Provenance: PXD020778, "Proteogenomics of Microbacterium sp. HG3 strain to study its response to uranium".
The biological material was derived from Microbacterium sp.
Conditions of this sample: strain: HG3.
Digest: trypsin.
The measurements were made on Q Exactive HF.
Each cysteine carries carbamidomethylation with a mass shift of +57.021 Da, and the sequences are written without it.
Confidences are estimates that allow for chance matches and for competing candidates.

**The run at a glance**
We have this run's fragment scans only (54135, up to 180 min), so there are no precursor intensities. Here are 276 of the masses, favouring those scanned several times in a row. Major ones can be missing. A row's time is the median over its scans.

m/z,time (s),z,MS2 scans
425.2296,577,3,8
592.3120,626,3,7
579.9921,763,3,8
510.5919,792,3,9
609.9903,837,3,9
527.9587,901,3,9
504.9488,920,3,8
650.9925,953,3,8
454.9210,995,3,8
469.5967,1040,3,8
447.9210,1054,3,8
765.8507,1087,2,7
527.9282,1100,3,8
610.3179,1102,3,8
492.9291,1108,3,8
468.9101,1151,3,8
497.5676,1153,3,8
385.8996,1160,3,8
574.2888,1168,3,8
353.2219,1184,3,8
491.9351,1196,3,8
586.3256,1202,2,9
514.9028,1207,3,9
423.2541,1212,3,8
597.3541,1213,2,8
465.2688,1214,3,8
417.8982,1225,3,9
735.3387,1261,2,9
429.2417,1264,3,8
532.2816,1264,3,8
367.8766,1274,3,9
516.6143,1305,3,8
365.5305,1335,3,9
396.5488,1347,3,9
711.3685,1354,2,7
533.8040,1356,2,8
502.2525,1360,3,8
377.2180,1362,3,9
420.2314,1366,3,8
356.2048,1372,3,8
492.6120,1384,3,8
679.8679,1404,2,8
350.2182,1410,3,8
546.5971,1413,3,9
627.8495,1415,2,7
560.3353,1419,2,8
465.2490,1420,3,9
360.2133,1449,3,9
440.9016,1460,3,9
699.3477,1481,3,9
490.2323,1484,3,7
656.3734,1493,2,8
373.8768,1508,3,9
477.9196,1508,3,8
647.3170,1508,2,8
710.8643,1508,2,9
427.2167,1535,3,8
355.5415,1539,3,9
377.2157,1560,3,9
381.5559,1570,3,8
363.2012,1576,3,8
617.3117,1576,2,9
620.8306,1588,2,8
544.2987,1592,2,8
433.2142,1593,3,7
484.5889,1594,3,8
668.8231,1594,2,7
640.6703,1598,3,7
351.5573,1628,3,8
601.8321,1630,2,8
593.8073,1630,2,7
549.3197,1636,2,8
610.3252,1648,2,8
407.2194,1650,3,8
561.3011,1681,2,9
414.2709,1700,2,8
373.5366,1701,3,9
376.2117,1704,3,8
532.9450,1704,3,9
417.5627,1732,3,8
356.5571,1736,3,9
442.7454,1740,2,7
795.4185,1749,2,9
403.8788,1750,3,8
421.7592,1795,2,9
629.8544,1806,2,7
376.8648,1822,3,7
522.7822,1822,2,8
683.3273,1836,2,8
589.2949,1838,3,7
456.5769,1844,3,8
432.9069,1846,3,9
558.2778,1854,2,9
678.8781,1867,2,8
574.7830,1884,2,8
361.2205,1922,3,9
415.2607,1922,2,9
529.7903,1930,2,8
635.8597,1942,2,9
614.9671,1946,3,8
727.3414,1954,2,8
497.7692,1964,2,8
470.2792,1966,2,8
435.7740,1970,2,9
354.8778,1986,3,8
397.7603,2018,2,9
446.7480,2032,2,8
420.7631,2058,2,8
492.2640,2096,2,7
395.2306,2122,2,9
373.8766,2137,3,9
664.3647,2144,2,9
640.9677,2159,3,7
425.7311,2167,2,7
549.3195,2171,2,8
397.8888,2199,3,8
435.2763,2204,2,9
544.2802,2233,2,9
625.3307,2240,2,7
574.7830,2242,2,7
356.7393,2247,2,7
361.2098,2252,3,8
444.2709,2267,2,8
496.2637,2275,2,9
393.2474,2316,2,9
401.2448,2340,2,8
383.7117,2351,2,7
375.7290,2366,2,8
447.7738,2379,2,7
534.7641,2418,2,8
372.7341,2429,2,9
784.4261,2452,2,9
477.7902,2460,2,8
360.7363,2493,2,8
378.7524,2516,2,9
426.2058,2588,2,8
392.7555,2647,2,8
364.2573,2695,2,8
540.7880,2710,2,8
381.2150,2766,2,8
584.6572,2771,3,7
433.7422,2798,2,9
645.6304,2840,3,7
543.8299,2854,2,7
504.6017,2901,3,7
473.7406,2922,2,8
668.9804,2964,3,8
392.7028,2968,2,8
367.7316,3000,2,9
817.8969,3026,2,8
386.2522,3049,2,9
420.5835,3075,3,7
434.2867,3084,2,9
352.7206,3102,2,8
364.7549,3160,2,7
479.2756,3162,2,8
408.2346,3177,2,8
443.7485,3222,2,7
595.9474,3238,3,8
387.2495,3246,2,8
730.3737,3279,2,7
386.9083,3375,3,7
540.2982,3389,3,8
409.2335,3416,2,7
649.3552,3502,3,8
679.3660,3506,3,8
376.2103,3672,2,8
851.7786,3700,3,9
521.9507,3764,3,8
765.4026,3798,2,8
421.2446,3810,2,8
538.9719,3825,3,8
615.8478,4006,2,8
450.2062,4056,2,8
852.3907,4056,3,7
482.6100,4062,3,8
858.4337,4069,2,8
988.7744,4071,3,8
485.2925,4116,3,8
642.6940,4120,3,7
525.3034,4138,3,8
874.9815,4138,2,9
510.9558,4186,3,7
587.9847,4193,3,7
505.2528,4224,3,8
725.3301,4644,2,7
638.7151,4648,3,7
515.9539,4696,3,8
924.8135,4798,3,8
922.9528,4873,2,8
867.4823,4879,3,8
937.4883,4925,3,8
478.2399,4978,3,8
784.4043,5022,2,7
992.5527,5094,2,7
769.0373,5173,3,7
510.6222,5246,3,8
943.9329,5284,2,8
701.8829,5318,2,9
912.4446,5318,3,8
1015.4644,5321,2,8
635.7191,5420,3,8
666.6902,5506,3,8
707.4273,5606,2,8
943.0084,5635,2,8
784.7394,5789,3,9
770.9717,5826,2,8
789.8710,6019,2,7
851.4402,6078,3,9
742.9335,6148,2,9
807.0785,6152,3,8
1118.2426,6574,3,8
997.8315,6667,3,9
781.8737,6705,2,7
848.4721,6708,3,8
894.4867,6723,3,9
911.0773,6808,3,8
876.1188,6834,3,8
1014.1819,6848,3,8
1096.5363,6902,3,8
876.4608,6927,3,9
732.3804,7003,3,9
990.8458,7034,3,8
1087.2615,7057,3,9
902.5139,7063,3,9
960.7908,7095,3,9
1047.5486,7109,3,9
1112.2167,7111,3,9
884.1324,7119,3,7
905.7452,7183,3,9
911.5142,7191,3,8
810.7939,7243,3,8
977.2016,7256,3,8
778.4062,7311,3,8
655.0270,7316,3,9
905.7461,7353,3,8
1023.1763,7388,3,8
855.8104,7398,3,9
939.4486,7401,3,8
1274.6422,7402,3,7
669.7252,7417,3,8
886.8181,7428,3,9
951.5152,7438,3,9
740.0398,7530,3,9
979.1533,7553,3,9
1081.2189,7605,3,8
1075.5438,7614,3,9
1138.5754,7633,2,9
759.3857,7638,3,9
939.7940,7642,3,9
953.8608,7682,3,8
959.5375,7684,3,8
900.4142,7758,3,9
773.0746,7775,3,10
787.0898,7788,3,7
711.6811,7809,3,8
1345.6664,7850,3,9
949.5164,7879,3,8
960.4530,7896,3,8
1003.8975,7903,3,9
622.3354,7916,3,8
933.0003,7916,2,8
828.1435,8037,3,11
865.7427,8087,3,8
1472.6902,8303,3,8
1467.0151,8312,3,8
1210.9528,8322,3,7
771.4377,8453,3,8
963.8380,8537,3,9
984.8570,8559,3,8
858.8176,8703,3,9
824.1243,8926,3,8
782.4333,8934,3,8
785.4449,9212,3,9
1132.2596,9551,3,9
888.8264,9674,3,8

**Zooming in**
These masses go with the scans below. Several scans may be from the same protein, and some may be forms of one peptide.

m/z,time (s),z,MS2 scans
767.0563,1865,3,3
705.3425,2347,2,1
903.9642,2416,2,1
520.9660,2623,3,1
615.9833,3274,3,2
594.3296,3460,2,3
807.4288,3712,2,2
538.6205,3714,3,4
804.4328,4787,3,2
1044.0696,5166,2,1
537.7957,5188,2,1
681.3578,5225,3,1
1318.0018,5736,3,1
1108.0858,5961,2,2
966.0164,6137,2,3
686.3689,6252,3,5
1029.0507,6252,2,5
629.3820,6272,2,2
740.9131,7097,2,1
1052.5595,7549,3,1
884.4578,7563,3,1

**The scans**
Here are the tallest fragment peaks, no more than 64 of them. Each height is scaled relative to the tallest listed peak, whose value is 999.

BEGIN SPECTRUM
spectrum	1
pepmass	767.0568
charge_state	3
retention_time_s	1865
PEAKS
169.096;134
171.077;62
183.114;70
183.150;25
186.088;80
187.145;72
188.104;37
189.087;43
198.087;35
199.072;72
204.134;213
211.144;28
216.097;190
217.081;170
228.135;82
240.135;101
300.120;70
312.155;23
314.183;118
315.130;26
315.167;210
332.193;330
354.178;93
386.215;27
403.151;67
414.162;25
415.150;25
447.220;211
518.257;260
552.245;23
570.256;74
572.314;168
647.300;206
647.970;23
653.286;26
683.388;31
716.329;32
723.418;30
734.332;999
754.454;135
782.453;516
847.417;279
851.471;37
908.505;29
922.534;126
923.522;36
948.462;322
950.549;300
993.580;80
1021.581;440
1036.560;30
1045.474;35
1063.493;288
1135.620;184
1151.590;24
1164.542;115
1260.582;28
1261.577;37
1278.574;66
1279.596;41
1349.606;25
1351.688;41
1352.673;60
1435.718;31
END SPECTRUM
Annotation: 204.13: y2 | 332.19: y3 | 447.22: y4 | 518.26: y5 | 647.30: y6 | 734.33: y7 | 847.42: y8 | 948.46: y9 | 1063.49: y10 | 1164.54: y11 | 1278.57: y12 | 1349.61: y13 | 228.14: b3 | 315.17: b4 | 572.31: b6 | 782.45: b8 | 950.55: b10 | 1021.58: b11 | 1135.62: b12 | 1351.69: b14 | 314.18: y3-H2O | 716.33: y7-H2O | 1045.47: y10-H2O | 1260.58: y12-H2O | 1435.72: b15-NH3 | 754.45: a8 | 993.58: a11 | 169.10: int. PA | 171.08: int. ST-H2O | 183.15: int. PL-CO | 186.09: int. AN | 188.10: int. NT-CO | 189.09: int. ST | 198.09: int. NT-H2O | 199.07: int. TD-H2O | 211.14: int. PL | 216.10: int. NT | 217.08: int. TD | 240.14: int. PAA | 315.13: int. ADQ | 354.18: int. PAAN | 570.26: int. PAANTD | 1261.58: y12-H2O isotope
Call: VGASTRPLPAANTDTISEADQGK
Posterior probability: 99%
Competing matches: none

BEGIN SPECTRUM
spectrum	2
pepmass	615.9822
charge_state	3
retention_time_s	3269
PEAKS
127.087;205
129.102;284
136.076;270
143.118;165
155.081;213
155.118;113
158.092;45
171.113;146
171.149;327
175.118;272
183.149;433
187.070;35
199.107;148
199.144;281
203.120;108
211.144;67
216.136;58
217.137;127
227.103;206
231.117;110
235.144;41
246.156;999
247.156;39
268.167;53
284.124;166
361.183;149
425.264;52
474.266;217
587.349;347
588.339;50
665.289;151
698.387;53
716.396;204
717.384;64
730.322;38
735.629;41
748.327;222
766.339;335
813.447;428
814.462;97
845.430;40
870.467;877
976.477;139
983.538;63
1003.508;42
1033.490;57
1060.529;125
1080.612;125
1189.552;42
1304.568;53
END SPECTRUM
Annotation: 175.12: y1 | 246.16: y2 | 361.18: y3 | 474.27: y4 | 587.35: y5 | 716.40: y6 | 813.45: y7 | 870.47: y8 | 983.54: y9 | 1080.61: y10 | 216.14: b2 | 665.29: b7 | 766.34: b8 | 976.48: b10 | 1033.49: b11 | 158.09: y1-NH3 | 698.39: y6-H2O | 199.11: b2-NH3 | 748.33: b8-H2O | 127.09: int. GP-CO | 143.12: int. IG-CO | 155.08: int. GP | 171.11: int. IG | 183.15: int. PI-CO | 187.07: int. DA | 211.14: int. PI | 227.10: int. PE | 268.17: int. PIG | 284.12: int. GPE | 136.08: immonium Y
Call: SKGGDGYTPIGPELIDAR
Posterior probability: 99%
Competing matches: none

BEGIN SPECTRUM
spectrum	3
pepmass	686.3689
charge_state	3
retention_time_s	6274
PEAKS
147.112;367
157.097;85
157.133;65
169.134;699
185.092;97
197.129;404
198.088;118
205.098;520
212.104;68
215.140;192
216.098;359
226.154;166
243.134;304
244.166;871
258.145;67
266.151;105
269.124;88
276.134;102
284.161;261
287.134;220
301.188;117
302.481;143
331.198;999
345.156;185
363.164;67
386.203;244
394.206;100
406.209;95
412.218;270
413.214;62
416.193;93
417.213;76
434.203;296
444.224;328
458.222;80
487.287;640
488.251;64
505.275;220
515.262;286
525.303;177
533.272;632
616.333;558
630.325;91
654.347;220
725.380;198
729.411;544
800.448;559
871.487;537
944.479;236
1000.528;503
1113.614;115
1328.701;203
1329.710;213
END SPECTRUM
Annotation: 147.11: y1 | 244.17: y2 | 331.20: y3 | 487.29: y5 | 616.33: y6 | 729.41: y7 | 800.45: y8 | 871.49: y9 | 1000.53: y10 | 1113.61: y11 | 205.10: b2 | 276.13: b3 | 363.16: b4 | 434.20: b5 | 533.27: b6 | 630.33: b7 | 944.48: b10 | 226.15: y2-H2O | 157.10: y3-H2O++ | 345.16: b4-H2O | 416.19: b5-H2O | 515.26: b6-H2O | 406.21: a5 | 505.28: a6 | 169.13: int. VP-CO | 185.09: int. SP | 197.13: int. VP | 198.09: int. SQ-H2O | 215.14: int. LE-CO | 216.10: int. SQ | 243.13: int. LE | 258.15: int. SAV | 266.15: int. PVS-H2O | 284.16: int. PVS | 287.13: int. GASA | 412.22: int. PVSQ | 458.22: int. SQLE | 525.30: int. PVSQL | 654.35: int. PVSQLE
Call: FGASAVPVSQLEAALEGVSPK
Posterior probability: 99%
Competing matches: none

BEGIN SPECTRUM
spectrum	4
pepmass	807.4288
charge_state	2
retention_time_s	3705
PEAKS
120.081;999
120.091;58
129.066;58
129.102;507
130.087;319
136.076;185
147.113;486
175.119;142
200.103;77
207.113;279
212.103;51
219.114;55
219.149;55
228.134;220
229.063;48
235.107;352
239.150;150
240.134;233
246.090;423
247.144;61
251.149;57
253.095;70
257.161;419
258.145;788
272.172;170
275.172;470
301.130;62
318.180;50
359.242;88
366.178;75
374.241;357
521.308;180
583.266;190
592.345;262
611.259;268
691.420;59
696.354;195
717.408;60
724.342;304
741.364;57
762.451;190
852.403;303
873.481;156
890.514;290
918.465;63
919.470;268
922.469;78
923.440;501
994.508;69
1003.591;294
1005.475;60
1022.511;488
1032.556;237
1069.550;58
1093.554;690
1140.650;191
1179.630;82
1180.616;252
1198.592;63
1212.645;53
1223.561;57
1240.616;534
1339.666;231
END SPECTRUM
Annotation: 147.11: y1 | 275.17: y2 | 374.24: y3 | 521.31: y4 | 592.35: y5 | 691.42: y6 | 762.45: y7 | 890.51: y8 | 1003.59: y9 | 1140.65: y10 | 246.09: b2 | 611.26: b5 | 724.34: b6 | 852.40: b7 | 923.44: b8 | 1022.51: b9 | 1093.55: b10 | 1240.62: b11 | 129.10: y1-H2O | 130.09: y1-NH3 | 257.16: y2-H2O | 258.15: y2-NH3 | 873.48: y8-NH3 | 229.06: b2-NH3 | 1005.48: b9-NH3 | 583.27: a5 | 696.35: a6 | 994.51: a9 | 200.10: int. QA | 219.11: int. AF | 219.15: int. FV-CO | 228.13: int. NL | 247.14: int. FV | 251.15: int. HL | 253.10: int. DH | 318.18: int. VAF | 366.18: int. LDH | 120.08: immonium F
Call: MNLDHLQAVAFVQK
Posterior probability: 99%
Competing matches: none

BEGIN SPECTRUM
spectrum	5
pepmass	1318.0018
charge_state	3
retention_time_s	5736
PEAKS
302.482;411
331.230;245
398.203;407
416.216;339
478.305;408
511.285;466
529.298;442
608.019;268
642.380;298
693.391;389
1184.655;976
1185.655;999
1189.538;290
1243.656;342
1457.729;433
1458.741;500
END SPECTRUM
Annotation: 331.23: y3 | 478.31: y4 | 693.39: y7 | 1457.73: y15 | 416.22: b4 | 529.30: b5 | 642.38: b6 | 1184.66: b11 | 398.20: b4-H2O | 511.29: b5-H2O | 1185.66: b11 isotope | 1458.74: y15 isotope
Call: SVQTLIDADKIPFALGAQDVSAHDSGAYTGEVSGAFLAK as its M+2 isotope
Posterior probability: 60%
Competing matches: none

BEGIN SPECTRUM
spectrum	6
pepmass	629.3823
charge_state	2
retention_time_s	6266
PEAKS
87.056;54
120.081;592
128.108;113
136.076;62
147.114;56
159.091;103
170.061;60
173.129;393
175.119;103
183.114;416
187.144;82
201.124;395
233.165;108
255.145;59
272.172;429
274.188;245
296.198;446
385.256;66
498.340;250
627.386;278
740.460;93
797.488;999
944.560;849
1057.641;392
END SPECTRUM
Annotation: 175.12: y1 | 272.17: y2 | 385.26: y3 | 498.34: y4 | 627.39: y5 | 797.49: y7 | 944.56: y8 | 1057.64: y9 | 201.12: b2 | 255.15: y2-NH3 | 183.11: b2-H2O | 296.20: b3-H2O | 173.13: a2 | 120.08: immonium F
Call: VTLFGLEIIPR
Posterior probability: 99%
Competing matches: none

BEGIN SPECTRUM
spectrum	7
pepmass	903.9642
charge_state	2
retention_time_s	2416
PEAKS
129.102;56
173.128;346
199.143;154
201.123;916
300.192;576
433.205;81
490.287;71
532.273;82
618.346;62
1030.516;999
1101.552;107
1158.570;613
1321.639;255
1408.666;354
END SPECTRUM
Annotation: 490.29: y4 | 618.35: y6 | 1030.52: y10 | 1101.55: y11 | 1158.57: y12 | 1321.64: y13 | 1408.67: y14 | 201.12: b2 | 300.19: b3 | 129.10: y1-H2O | 173.13: a2 | 199.14: int. VV
Call: TVVVSYGAPSNNGAEITK
Posterior probability: 99%
Competing matches: none

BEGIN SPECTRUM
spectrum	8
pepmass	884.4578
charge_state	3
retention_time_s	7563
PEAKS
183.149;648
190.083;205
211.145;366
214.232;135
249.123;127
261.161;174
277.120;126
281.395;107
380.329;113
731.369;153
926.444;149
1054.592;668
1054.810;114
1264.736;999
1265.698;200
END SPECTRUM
Annotation: 731.37: y6 | 1054.59: y9 | 1264.74: y11 | 277.12: b2 | 249.12: a2 | 183.15: int. PL-CO | 211.15: int. PL
Call: FEPGADDDGVSVVVPLPLLAQIEDR
Posterior probability: 60%
Competing matches: none

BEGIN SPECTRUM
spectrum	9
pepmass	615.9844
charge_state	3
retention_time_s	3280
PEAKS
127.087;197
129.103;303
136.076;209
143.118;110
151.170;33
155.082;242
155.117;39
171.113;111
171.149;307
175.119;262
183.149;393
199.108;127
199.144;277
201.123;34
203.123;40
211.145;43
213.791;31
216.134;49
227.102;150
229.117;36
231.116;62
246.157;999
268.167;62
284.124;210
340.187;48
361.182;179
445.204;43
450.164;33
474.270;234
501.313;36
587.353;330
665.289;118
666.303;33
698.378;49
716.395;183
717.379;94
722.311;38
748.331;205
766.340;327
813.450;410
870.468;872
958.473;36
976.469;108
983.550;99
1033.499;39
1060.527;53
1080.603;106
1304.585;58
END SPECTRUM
Same precursor as scan 2 and at about the same time. The peaks in common include scan 2's y3, y4, y5, y6, y7, y8, y9 and y10.
Annotation: 175.12: y1 | 246.16: y2 | 361.18: y3 | 474.27: y4 | 587.35: y5 | 716.40: y6 | 813.45: y7 | 870.47: y8 | 983.55: y9 | 1080.60: y10 | 216.13: b2 | 445.20: b5 | 665.29: b7 | 766.34: b8 | 976.47: b10 | 1033.50: b11 | 698.38: y6-H2O | 199.11: b2-NH3 | 748.33: b8-H2O | 958.47: b10-H2O | 127.09: int. GP-CO | 143.12: int. IG-CO | 155.08: int. GP | 171.11: int. IG | 183.15: int. PI-CO | 201.12: int. ID-CO | 211.15: int. PI | 227.10: int. PE | 229.12: int. ID | 268.17: int. PIG | 284.12: int. GPE | 340.19: int. PEL | 136.08: immonium Y
Call: SKGGDGYTPIGPELIDAR
Posterior probability: 99%
Competing matches: none

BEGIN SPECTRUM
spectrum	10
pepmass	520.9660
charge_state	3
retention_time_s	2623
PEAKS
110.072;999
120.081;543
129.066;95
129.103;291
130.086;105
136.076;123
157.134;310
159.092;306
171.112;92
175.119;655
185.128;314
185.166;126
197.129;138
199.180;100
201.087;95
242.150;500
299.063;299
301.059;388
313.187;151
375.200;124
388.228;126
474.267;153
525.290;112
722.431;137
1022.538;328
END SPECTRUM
Annotation: 722.43: y7 | 1022.54: y10 | 129.07: b2 | 242.15: b3 | 313.19: b4 | 129.10: y1-H2O | 130.09: y1-NH3
Call: GAIALLGENPRPPGAK
Posterior probability: 90%
Competing matches: none

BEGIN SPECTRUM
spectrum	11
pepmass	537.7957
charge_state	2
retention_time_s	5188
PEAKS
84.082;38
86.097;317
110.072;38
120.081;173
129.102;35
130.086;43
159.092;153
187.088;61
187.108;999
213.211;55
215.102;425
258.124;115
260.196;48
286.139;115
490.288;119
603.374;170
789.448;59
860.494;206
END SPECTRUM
Annotation: 260.20: y2 | 490.29: y4 | 603.37: y5 | 789.45: y6 | 860.49: y7 | 215.10: b2 | 286.14: b3 | 129.10: y1-H2O | 130.09: y1-NH3 | 187.11: a2 | 258.12: int. AW | 86.10: immonium L/I | 159.09: immonium W
Call: DVAWLTELK
Posterior probability: 99%
Competing matches: none

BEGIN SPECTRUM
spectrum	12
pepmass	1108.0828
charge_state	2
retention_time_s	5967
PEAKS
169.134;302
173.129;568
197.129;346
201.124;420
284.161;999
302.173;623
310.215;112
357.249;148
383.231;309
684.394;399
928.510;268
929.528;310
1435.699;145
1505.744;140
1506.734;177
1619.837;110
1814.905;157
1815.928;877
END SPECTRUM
Annotation: 357.25: y3 | 684.39: y6 | 928.51: y8 | 1505.74: y13 | 1814.91: y16 | 201.12: b2 | 302.17: b3 | 284.16: b3-H2O | 383.23: b4-H2O | 173.13: a2 | 169.13: int. VP-CO | 197.13: int. VP | 310.22: int. PVL
Call: SITVPVLANDYNPFPETPLK
Posterior probability: 90%
Competing matches: none

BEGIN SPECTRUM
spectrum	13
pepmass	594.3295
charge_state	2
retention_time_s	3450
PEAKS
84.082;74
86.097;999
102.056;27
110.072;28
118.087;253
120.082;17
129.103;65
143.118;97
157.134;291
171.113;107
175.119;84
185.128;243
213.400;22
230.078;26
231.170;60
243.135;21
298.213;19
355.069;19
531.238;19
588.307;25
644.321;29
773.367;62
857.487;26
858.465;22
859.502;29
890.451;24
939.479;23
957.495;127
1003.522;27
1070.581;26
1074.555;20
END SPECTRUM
Annotation: 118.09: y1 | 231.17: y2 | 890.45: y8 | 1003.52: y9 | 1074.56: y10 | 185.13: b2 | 298.21: b3 | 957.50: b9 | 1070.58: b10 | 939.48: b9-H2O | 157.13: a2 | 143.12: int. GL-CO | 171.11: int. GL | 243.14: int. LE | 84.08: immonium K-NH3 | 86.10: immonium L/I | 102.06: immonium E
Call: LALEKDTEGLV
Posterior probability: 99%
Competing matches: none

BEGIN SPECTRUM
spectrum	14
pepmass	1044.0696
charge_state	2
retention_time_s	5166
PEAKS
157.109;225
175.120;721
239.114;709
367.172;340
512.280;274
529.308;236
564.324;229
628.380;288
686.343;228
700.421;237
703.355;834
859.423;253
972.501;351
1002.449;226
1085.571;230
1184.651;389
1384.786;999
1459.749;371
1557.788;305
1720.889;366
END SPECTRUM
Annotation: 175.12: y1 | 529.31: y5 | 628.38: y6 | 1384.79: y14 | 703.36: b6 | 1459.75: b14 | 157.11: y1-H2O | 512.28: y5-NH3
Call: RGFNIDSLAVGVTEVPGISR
Posterior probability: 90%
Competing matches: none
Probable second peptide in the scan: THQYELMVILTPEIDER, charge 2, m/z 1044.03; its peaks: 239.11: b2 | 367.17: b3 | 859.42: y7 | 972.50: y8 | 1184.65: y10 | 1720.89: y14

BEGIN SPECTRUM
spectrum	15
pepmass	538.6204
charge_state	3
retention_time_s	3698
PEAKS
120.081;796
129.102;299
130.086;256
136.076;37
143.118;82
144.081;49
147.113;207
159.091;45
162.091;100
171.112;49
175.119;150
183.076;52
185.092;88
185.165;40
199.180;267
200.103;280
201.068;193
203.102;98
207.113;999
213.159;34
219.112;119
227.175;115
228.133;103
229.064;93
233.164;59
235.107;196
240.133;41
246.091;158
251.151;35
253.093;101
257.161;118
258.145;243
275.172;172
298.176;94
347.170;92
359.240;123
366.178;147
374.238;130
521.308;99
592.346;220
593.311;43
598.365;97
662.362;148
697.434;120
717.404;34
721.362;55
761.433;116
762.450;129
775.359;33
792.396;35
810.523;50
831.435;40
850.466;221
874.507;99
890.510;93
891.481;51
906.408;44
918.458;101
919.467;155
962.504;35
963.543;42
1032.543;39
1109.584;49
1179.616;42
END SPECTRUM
Same neutral mass as scan 4, at another charge and at about the same time. Shared peaks include scan 4's b2, y1, y2, y3, y4, y5, y7 and y8.
Annotation: 147.11: y1 | 275.17: y2 | 374.24: y3 | 521.31: y4 | 592.35: y5 | 762.45: y7 | 890.51: y8 | 246.09: b2 | 129.10: y1-H2O | 130.09: y1-NH3 | 257.16: y2-H2O | 258.15: y2-NH3 | 229.06: b2-NH3 | 906.41: b8-NH3 | 366.18: int. LDH | 120.08: immonium F
Call: MNLDHLQAVAFVQK
Posterior probability: 99%
Competing matches: none

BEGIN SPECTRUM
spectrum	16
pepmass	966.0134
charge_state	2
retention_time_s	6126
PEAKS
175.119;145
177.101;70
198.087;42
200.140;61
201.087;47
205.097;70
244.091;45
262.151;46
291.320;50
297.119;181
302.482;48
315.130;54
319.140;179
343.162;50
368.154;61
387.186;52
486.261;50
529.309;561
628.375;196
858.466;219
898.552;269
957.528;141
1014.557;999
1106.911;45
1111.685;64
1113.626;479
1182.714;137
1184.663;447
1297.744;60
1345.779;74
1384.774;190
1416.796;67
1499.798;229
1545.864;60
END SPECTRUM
Relative to scan 14, the neutral mass is about 156.11 Da lighter. The peaks in common include scan 14's y1, y5, y6 and y14.
Annotation: 175.12: y1 | 262.15: y2 | 529.31: y5 | 628.38: y6 | 858.47: y8 | 957.53: y9 | 1014.56: y10 | 1113.63: y11 | 1184.66: y12 | 1297.74: y13 | 1384.77: y14 | 205.10: b2 | 319.14: b3 | 177.10: a2 | 343.16: int. NID | 387.19: int. DSLA
Call: GFNIDSLAVGVTEVPGISR
Posterior probability: 99%
Competing matches: none

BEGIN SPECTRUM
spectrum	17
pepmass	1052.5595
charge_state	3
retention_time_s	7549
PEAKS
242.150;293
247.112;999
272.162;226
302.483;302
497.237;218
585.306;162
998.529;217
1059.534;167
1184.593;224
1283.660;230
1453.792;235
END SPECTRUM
Annotation: 247.11: y2 | 1184.59: y11 | 1283.66: y12 | 1453.79: y14 | 272.16: b3 | 585.31: b6 | 998.53: b11 | 497.24: b5-NH3 | 242.15: int. LQ
Call: SALQNAASIAALFLTTEAVVADKPEKTPAPM
Posterior probability: 60%
Competing matches: none

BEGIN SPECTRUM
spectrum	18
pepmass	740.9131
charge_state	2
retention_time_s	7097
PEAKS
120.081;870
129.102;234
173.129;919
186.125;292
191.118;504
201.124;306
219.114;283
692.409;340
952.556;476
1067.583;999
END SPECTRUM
Annotation: 692.41: y6 | 952.56: y8 | 1067.58: y9 | 201.12: b2 | 173.13: a2 | 120.08: immonium F
Call: SLNVDFLLGYLAR
Posterior probability: 90%
Competing matches: none

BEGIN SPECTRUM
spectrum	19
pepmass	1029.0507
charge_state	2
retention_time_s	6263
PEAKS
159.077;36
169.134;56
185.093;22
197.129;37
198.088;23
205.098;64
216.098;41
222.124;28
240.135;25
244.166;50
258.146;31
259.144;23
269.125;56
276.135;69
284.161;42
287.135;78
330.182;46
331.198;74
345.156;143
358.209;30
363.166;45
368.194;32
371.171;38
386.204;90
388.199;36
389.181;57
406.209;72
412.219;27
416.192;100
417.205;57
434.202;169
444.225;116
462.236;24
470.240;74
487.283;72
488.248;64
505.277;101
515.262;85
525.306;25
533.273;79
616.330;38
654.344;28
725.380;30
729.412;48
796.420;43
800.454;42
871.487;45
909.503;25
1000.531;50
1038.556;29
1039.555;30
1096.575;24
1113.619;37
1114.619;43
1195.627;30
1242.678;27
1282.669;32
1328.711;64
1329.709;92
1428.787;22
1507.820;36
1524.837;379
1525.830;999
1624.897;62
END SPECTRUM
The same neutral mass as scan 3, at another charge and at about the same time. The peaks in common include that scan's y3, y5, y6, y7, y8, y9, y10 and y11.
Annotation: 244.17: y2 | 331.20: y3 | 487.28: y5 | 616.33: y6 | 729.41: y7 | 800.45: y8 | 871.49: y9 | 1000.53: y10 | 1113.62: y11 | 1524.84: y15 | 205.10: b2 | 276.14: b3 | 363.17: b4 | 434.20: b5 | 533.27: b6 | 345.16: b4-H2O | 416.19: b5-H2O | 515.26: b6-H2O | 1039.56: b11-H2O | 406.21: a5 | 505.28: a6 | 198.09: int. GAS-H2O | 216.10: int. GAS | 240.14: int. SAV-H2O | 258.15: int. SAV | 284.16: int. PVS | 287.14: int. GASA | 412.22: int. PVSQ | 525.31: int. PVSQL | 654.34: int. PVSQLE | 1114.62: y11 isotope
Call: FGASAVPVSQLEAALEGVSPK
Posterior probability: 99%
Competing matches: none

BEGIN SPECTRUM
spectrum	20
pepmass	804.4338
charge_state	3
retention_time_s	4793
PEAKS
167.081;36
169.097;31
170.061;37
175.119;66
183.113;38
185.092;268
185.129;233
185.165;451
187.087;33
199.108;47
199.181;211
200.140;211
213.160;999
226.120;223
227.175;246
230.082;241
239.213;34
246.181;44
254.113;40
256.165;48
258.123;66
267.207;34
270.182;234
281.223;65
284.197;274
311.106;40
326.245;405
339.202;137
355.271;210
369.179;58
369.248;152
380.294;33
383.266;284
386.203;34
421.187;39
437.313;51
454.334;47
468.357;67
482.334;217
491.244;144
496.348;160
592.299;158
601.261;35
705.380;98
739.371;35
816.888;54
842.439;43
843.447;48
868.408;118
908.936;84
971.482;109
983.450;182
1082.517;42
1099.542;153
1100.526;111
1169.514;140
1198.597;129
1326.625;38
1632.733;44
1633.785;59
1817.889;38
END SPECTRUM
Annotation: 491.24: y4 | 592.30: y5 | 705.38: y6 | 842.44: y7 | 971.48: y8 | 1099.54: y9 | 1198.60: y10 | 816.89: y14++ | 908.94: y16++ | 213.16: b2 | 326.25: b3 | 496.35: b5 | 386.20: y3-H2O | 1082.52: y9-NH3 | 185.17: a2 | 468.36: a5 | 270.18: int. LGV | 284.20: int. LLG | 369.18: int. PSPS | 383.27: int. VLLG
Call: LVLLGVPSPSSYVQEHLTSQEK
Posterior probability: 99%
Competing matches: none

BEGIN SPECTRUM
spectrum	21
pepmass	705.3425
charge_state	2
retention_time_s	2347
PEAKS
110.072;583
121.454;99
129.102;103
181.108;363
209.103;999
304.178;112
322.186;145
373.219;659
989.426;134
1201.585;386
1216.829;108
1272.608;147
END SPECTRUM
Annotation: 373.22: y3 | 989.43: y8 | 1201.59: y10 | 1272.61: y11 | 209.10: b2 | 322.19: b3 | 304.18: b3-H2O | 181.11: a2 | 110.07: immonium H
Call: HALVEGEWDPTR
Posterior probability: 90%
Competing matches: none

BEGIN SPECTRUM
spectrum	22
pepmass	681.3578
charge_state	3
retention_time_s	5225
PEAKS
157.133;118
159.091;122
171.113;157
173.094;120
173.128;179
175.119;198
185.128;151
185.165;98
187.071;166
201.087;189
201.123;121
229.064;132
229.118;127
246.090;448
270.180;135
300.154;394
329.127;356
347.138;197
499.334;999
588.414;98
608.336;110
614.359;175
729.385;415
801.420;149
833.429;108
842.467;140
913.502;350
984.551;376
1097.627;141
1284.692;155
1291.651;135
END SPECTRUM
Annotation: 175.12: y1 | 499.33: y4 | 614.36: y5 | 729.39: y6 | 842.47: y7 | 913.50: y8 | 984.55: y9 | 1097.63: y10 | 246.09: b2 | 347.14: b3 | 229.06: b2-NH3 | 329.13: b3-H2O | 157.13: int. AL-CO | 171.11: int. LG | 173.13: int. TV-CO | 185.13: int. AL | 187.07: int. GE | 201.09: int. EA | 201.12: int. TV | 229.12: int. VE | 300.15: int. VEA
Call: MNTVEALGELAALDDPKVR
Posterior probability: 99%
Competing matches: none

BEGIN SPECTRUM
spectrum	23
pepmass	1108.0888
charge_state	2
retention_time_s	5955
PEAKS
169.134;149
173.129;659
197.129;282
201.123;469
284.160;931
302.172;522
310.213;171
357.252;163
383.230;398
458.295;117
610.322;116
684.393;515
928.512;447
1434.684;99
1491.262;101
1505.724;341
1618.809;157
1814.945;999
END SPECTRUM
The same precursor as scan 12 and at about the same time. Recurring here: scan 12's b2, b3, y3, y6, y8 and y13.
Annotation: 357.25: y3 | 458.30: y4 | 684.39: y6 | 928.51: y8 | 1434.68: y12 | 1505.72: y13 | 1618.81: y14 | 1814.95: y16 | 201.12: b2 | 302.17: b3 | 284.16: b3-H2O | 383.23: b4-H2O | 173.13: a2 | 169.13: int. VP-CO | 197.13: int. VP | 310.21: int. PVL | 610.32: int. PVLAND
Call: SITVPVLANDYNPFPETPLK
Posterior probability: 99%
Competing matches: none

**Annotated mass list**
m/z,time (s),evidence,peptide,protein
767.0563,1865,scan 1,VGASTRPLPAANTDTISEADQGK,Fibronectin type III (A0A4Y4B7G3)
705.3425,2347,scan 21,HALVEGEWDPTR,hrpA
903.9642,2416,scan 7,TVVVSYGAPSNNGAEITK,Fibronectin type III (A0A4Y4B7G3)
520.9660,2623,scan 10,GAIALLGENPRPPGAK,-
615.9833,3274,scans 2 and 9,SKGGDGYTPIGPELIDAR,-
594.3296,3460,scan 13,LALEKDTEGLV,-
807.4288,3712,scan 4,MNLDHLQAVAFVQK,tpiA
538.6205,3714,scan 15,MNLDHLQAVAFVQK,tpiA
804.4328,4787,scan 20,LVLLGVPSPSSYVQEHLTSQEK,hrpA
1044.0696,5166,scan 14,RGFNIDSLAVGVTEVPGISR,ilvN
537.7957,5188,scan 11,DVAWLTELK,-
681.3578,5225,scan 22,MNTVEALGELAALDDPKVR,-
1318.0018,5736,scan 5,SVQTLIDADKIPFALGAQDVSAHDSGAYTGEVSGAFLAK as its M+2 isotope (uncertain),"tpiA, if the peptide is right"
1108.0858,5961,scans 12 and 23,SITVPVLANDYNPFPETPLK,Fibronectin type III (A0A4Y4B7G3)
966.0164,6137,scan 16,GFNIDSLAVGVTEVPGISR,ilvN
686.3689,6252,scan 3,FGASAVPVSQLEAALEGVSPK,tpiA
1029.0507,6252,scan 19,FGASAVPVSQLEAALEGVSPK,tpiA
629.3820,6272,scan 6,VTLFGLEIIPR,hrpA
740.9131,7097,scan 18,SLNVDFLLGYLAR,hrpA
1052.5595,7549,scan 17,SALQNAASIAALFLTTEAVVADKPEKTPAPM (uncertain),-
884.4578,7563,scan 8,FEPGADDDGVSVVVPLPLLAQIEDR (uncertain),"hrpA, if the peptide is right"

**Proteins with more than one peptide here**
- Scans 1, 7, 12 and 23: 3 peptides of Fibronectin type III (MLI01_16140, A0A4Y4B7G3, Microbacterium maritypicum). These scans cover residues 1363-1405 and 1481-1498 of its 2029 residues.
- Scans 3, 4, 15 and 19: 2 peptides of Triosephosphate isomerase (tpiA, A0AAJ5VDT3, Microbacterium maritypicum). These scans cover residues 16-29 and 147-167 of its 263 residues. Scan 5 may belong here too.
- Scans 6, 18, 20 and 21: 4 peptides of ATP-dependent RNA helicase HrpA (hrpA, A0ACD4B3C7, Microbacterium maritypicum). These scans cover residues 135-147, 700-710, 730-741 and 1089-1110 of its 1316 residues. Scan 8 may belong here too.
- Scans 14 and 16: 2 peptides of Acetolactate synthase small subunit (ilvN, A0ACD4B1K7, Microbacterium maritypicum). These scans cover residues 27-46 of its 169 residues.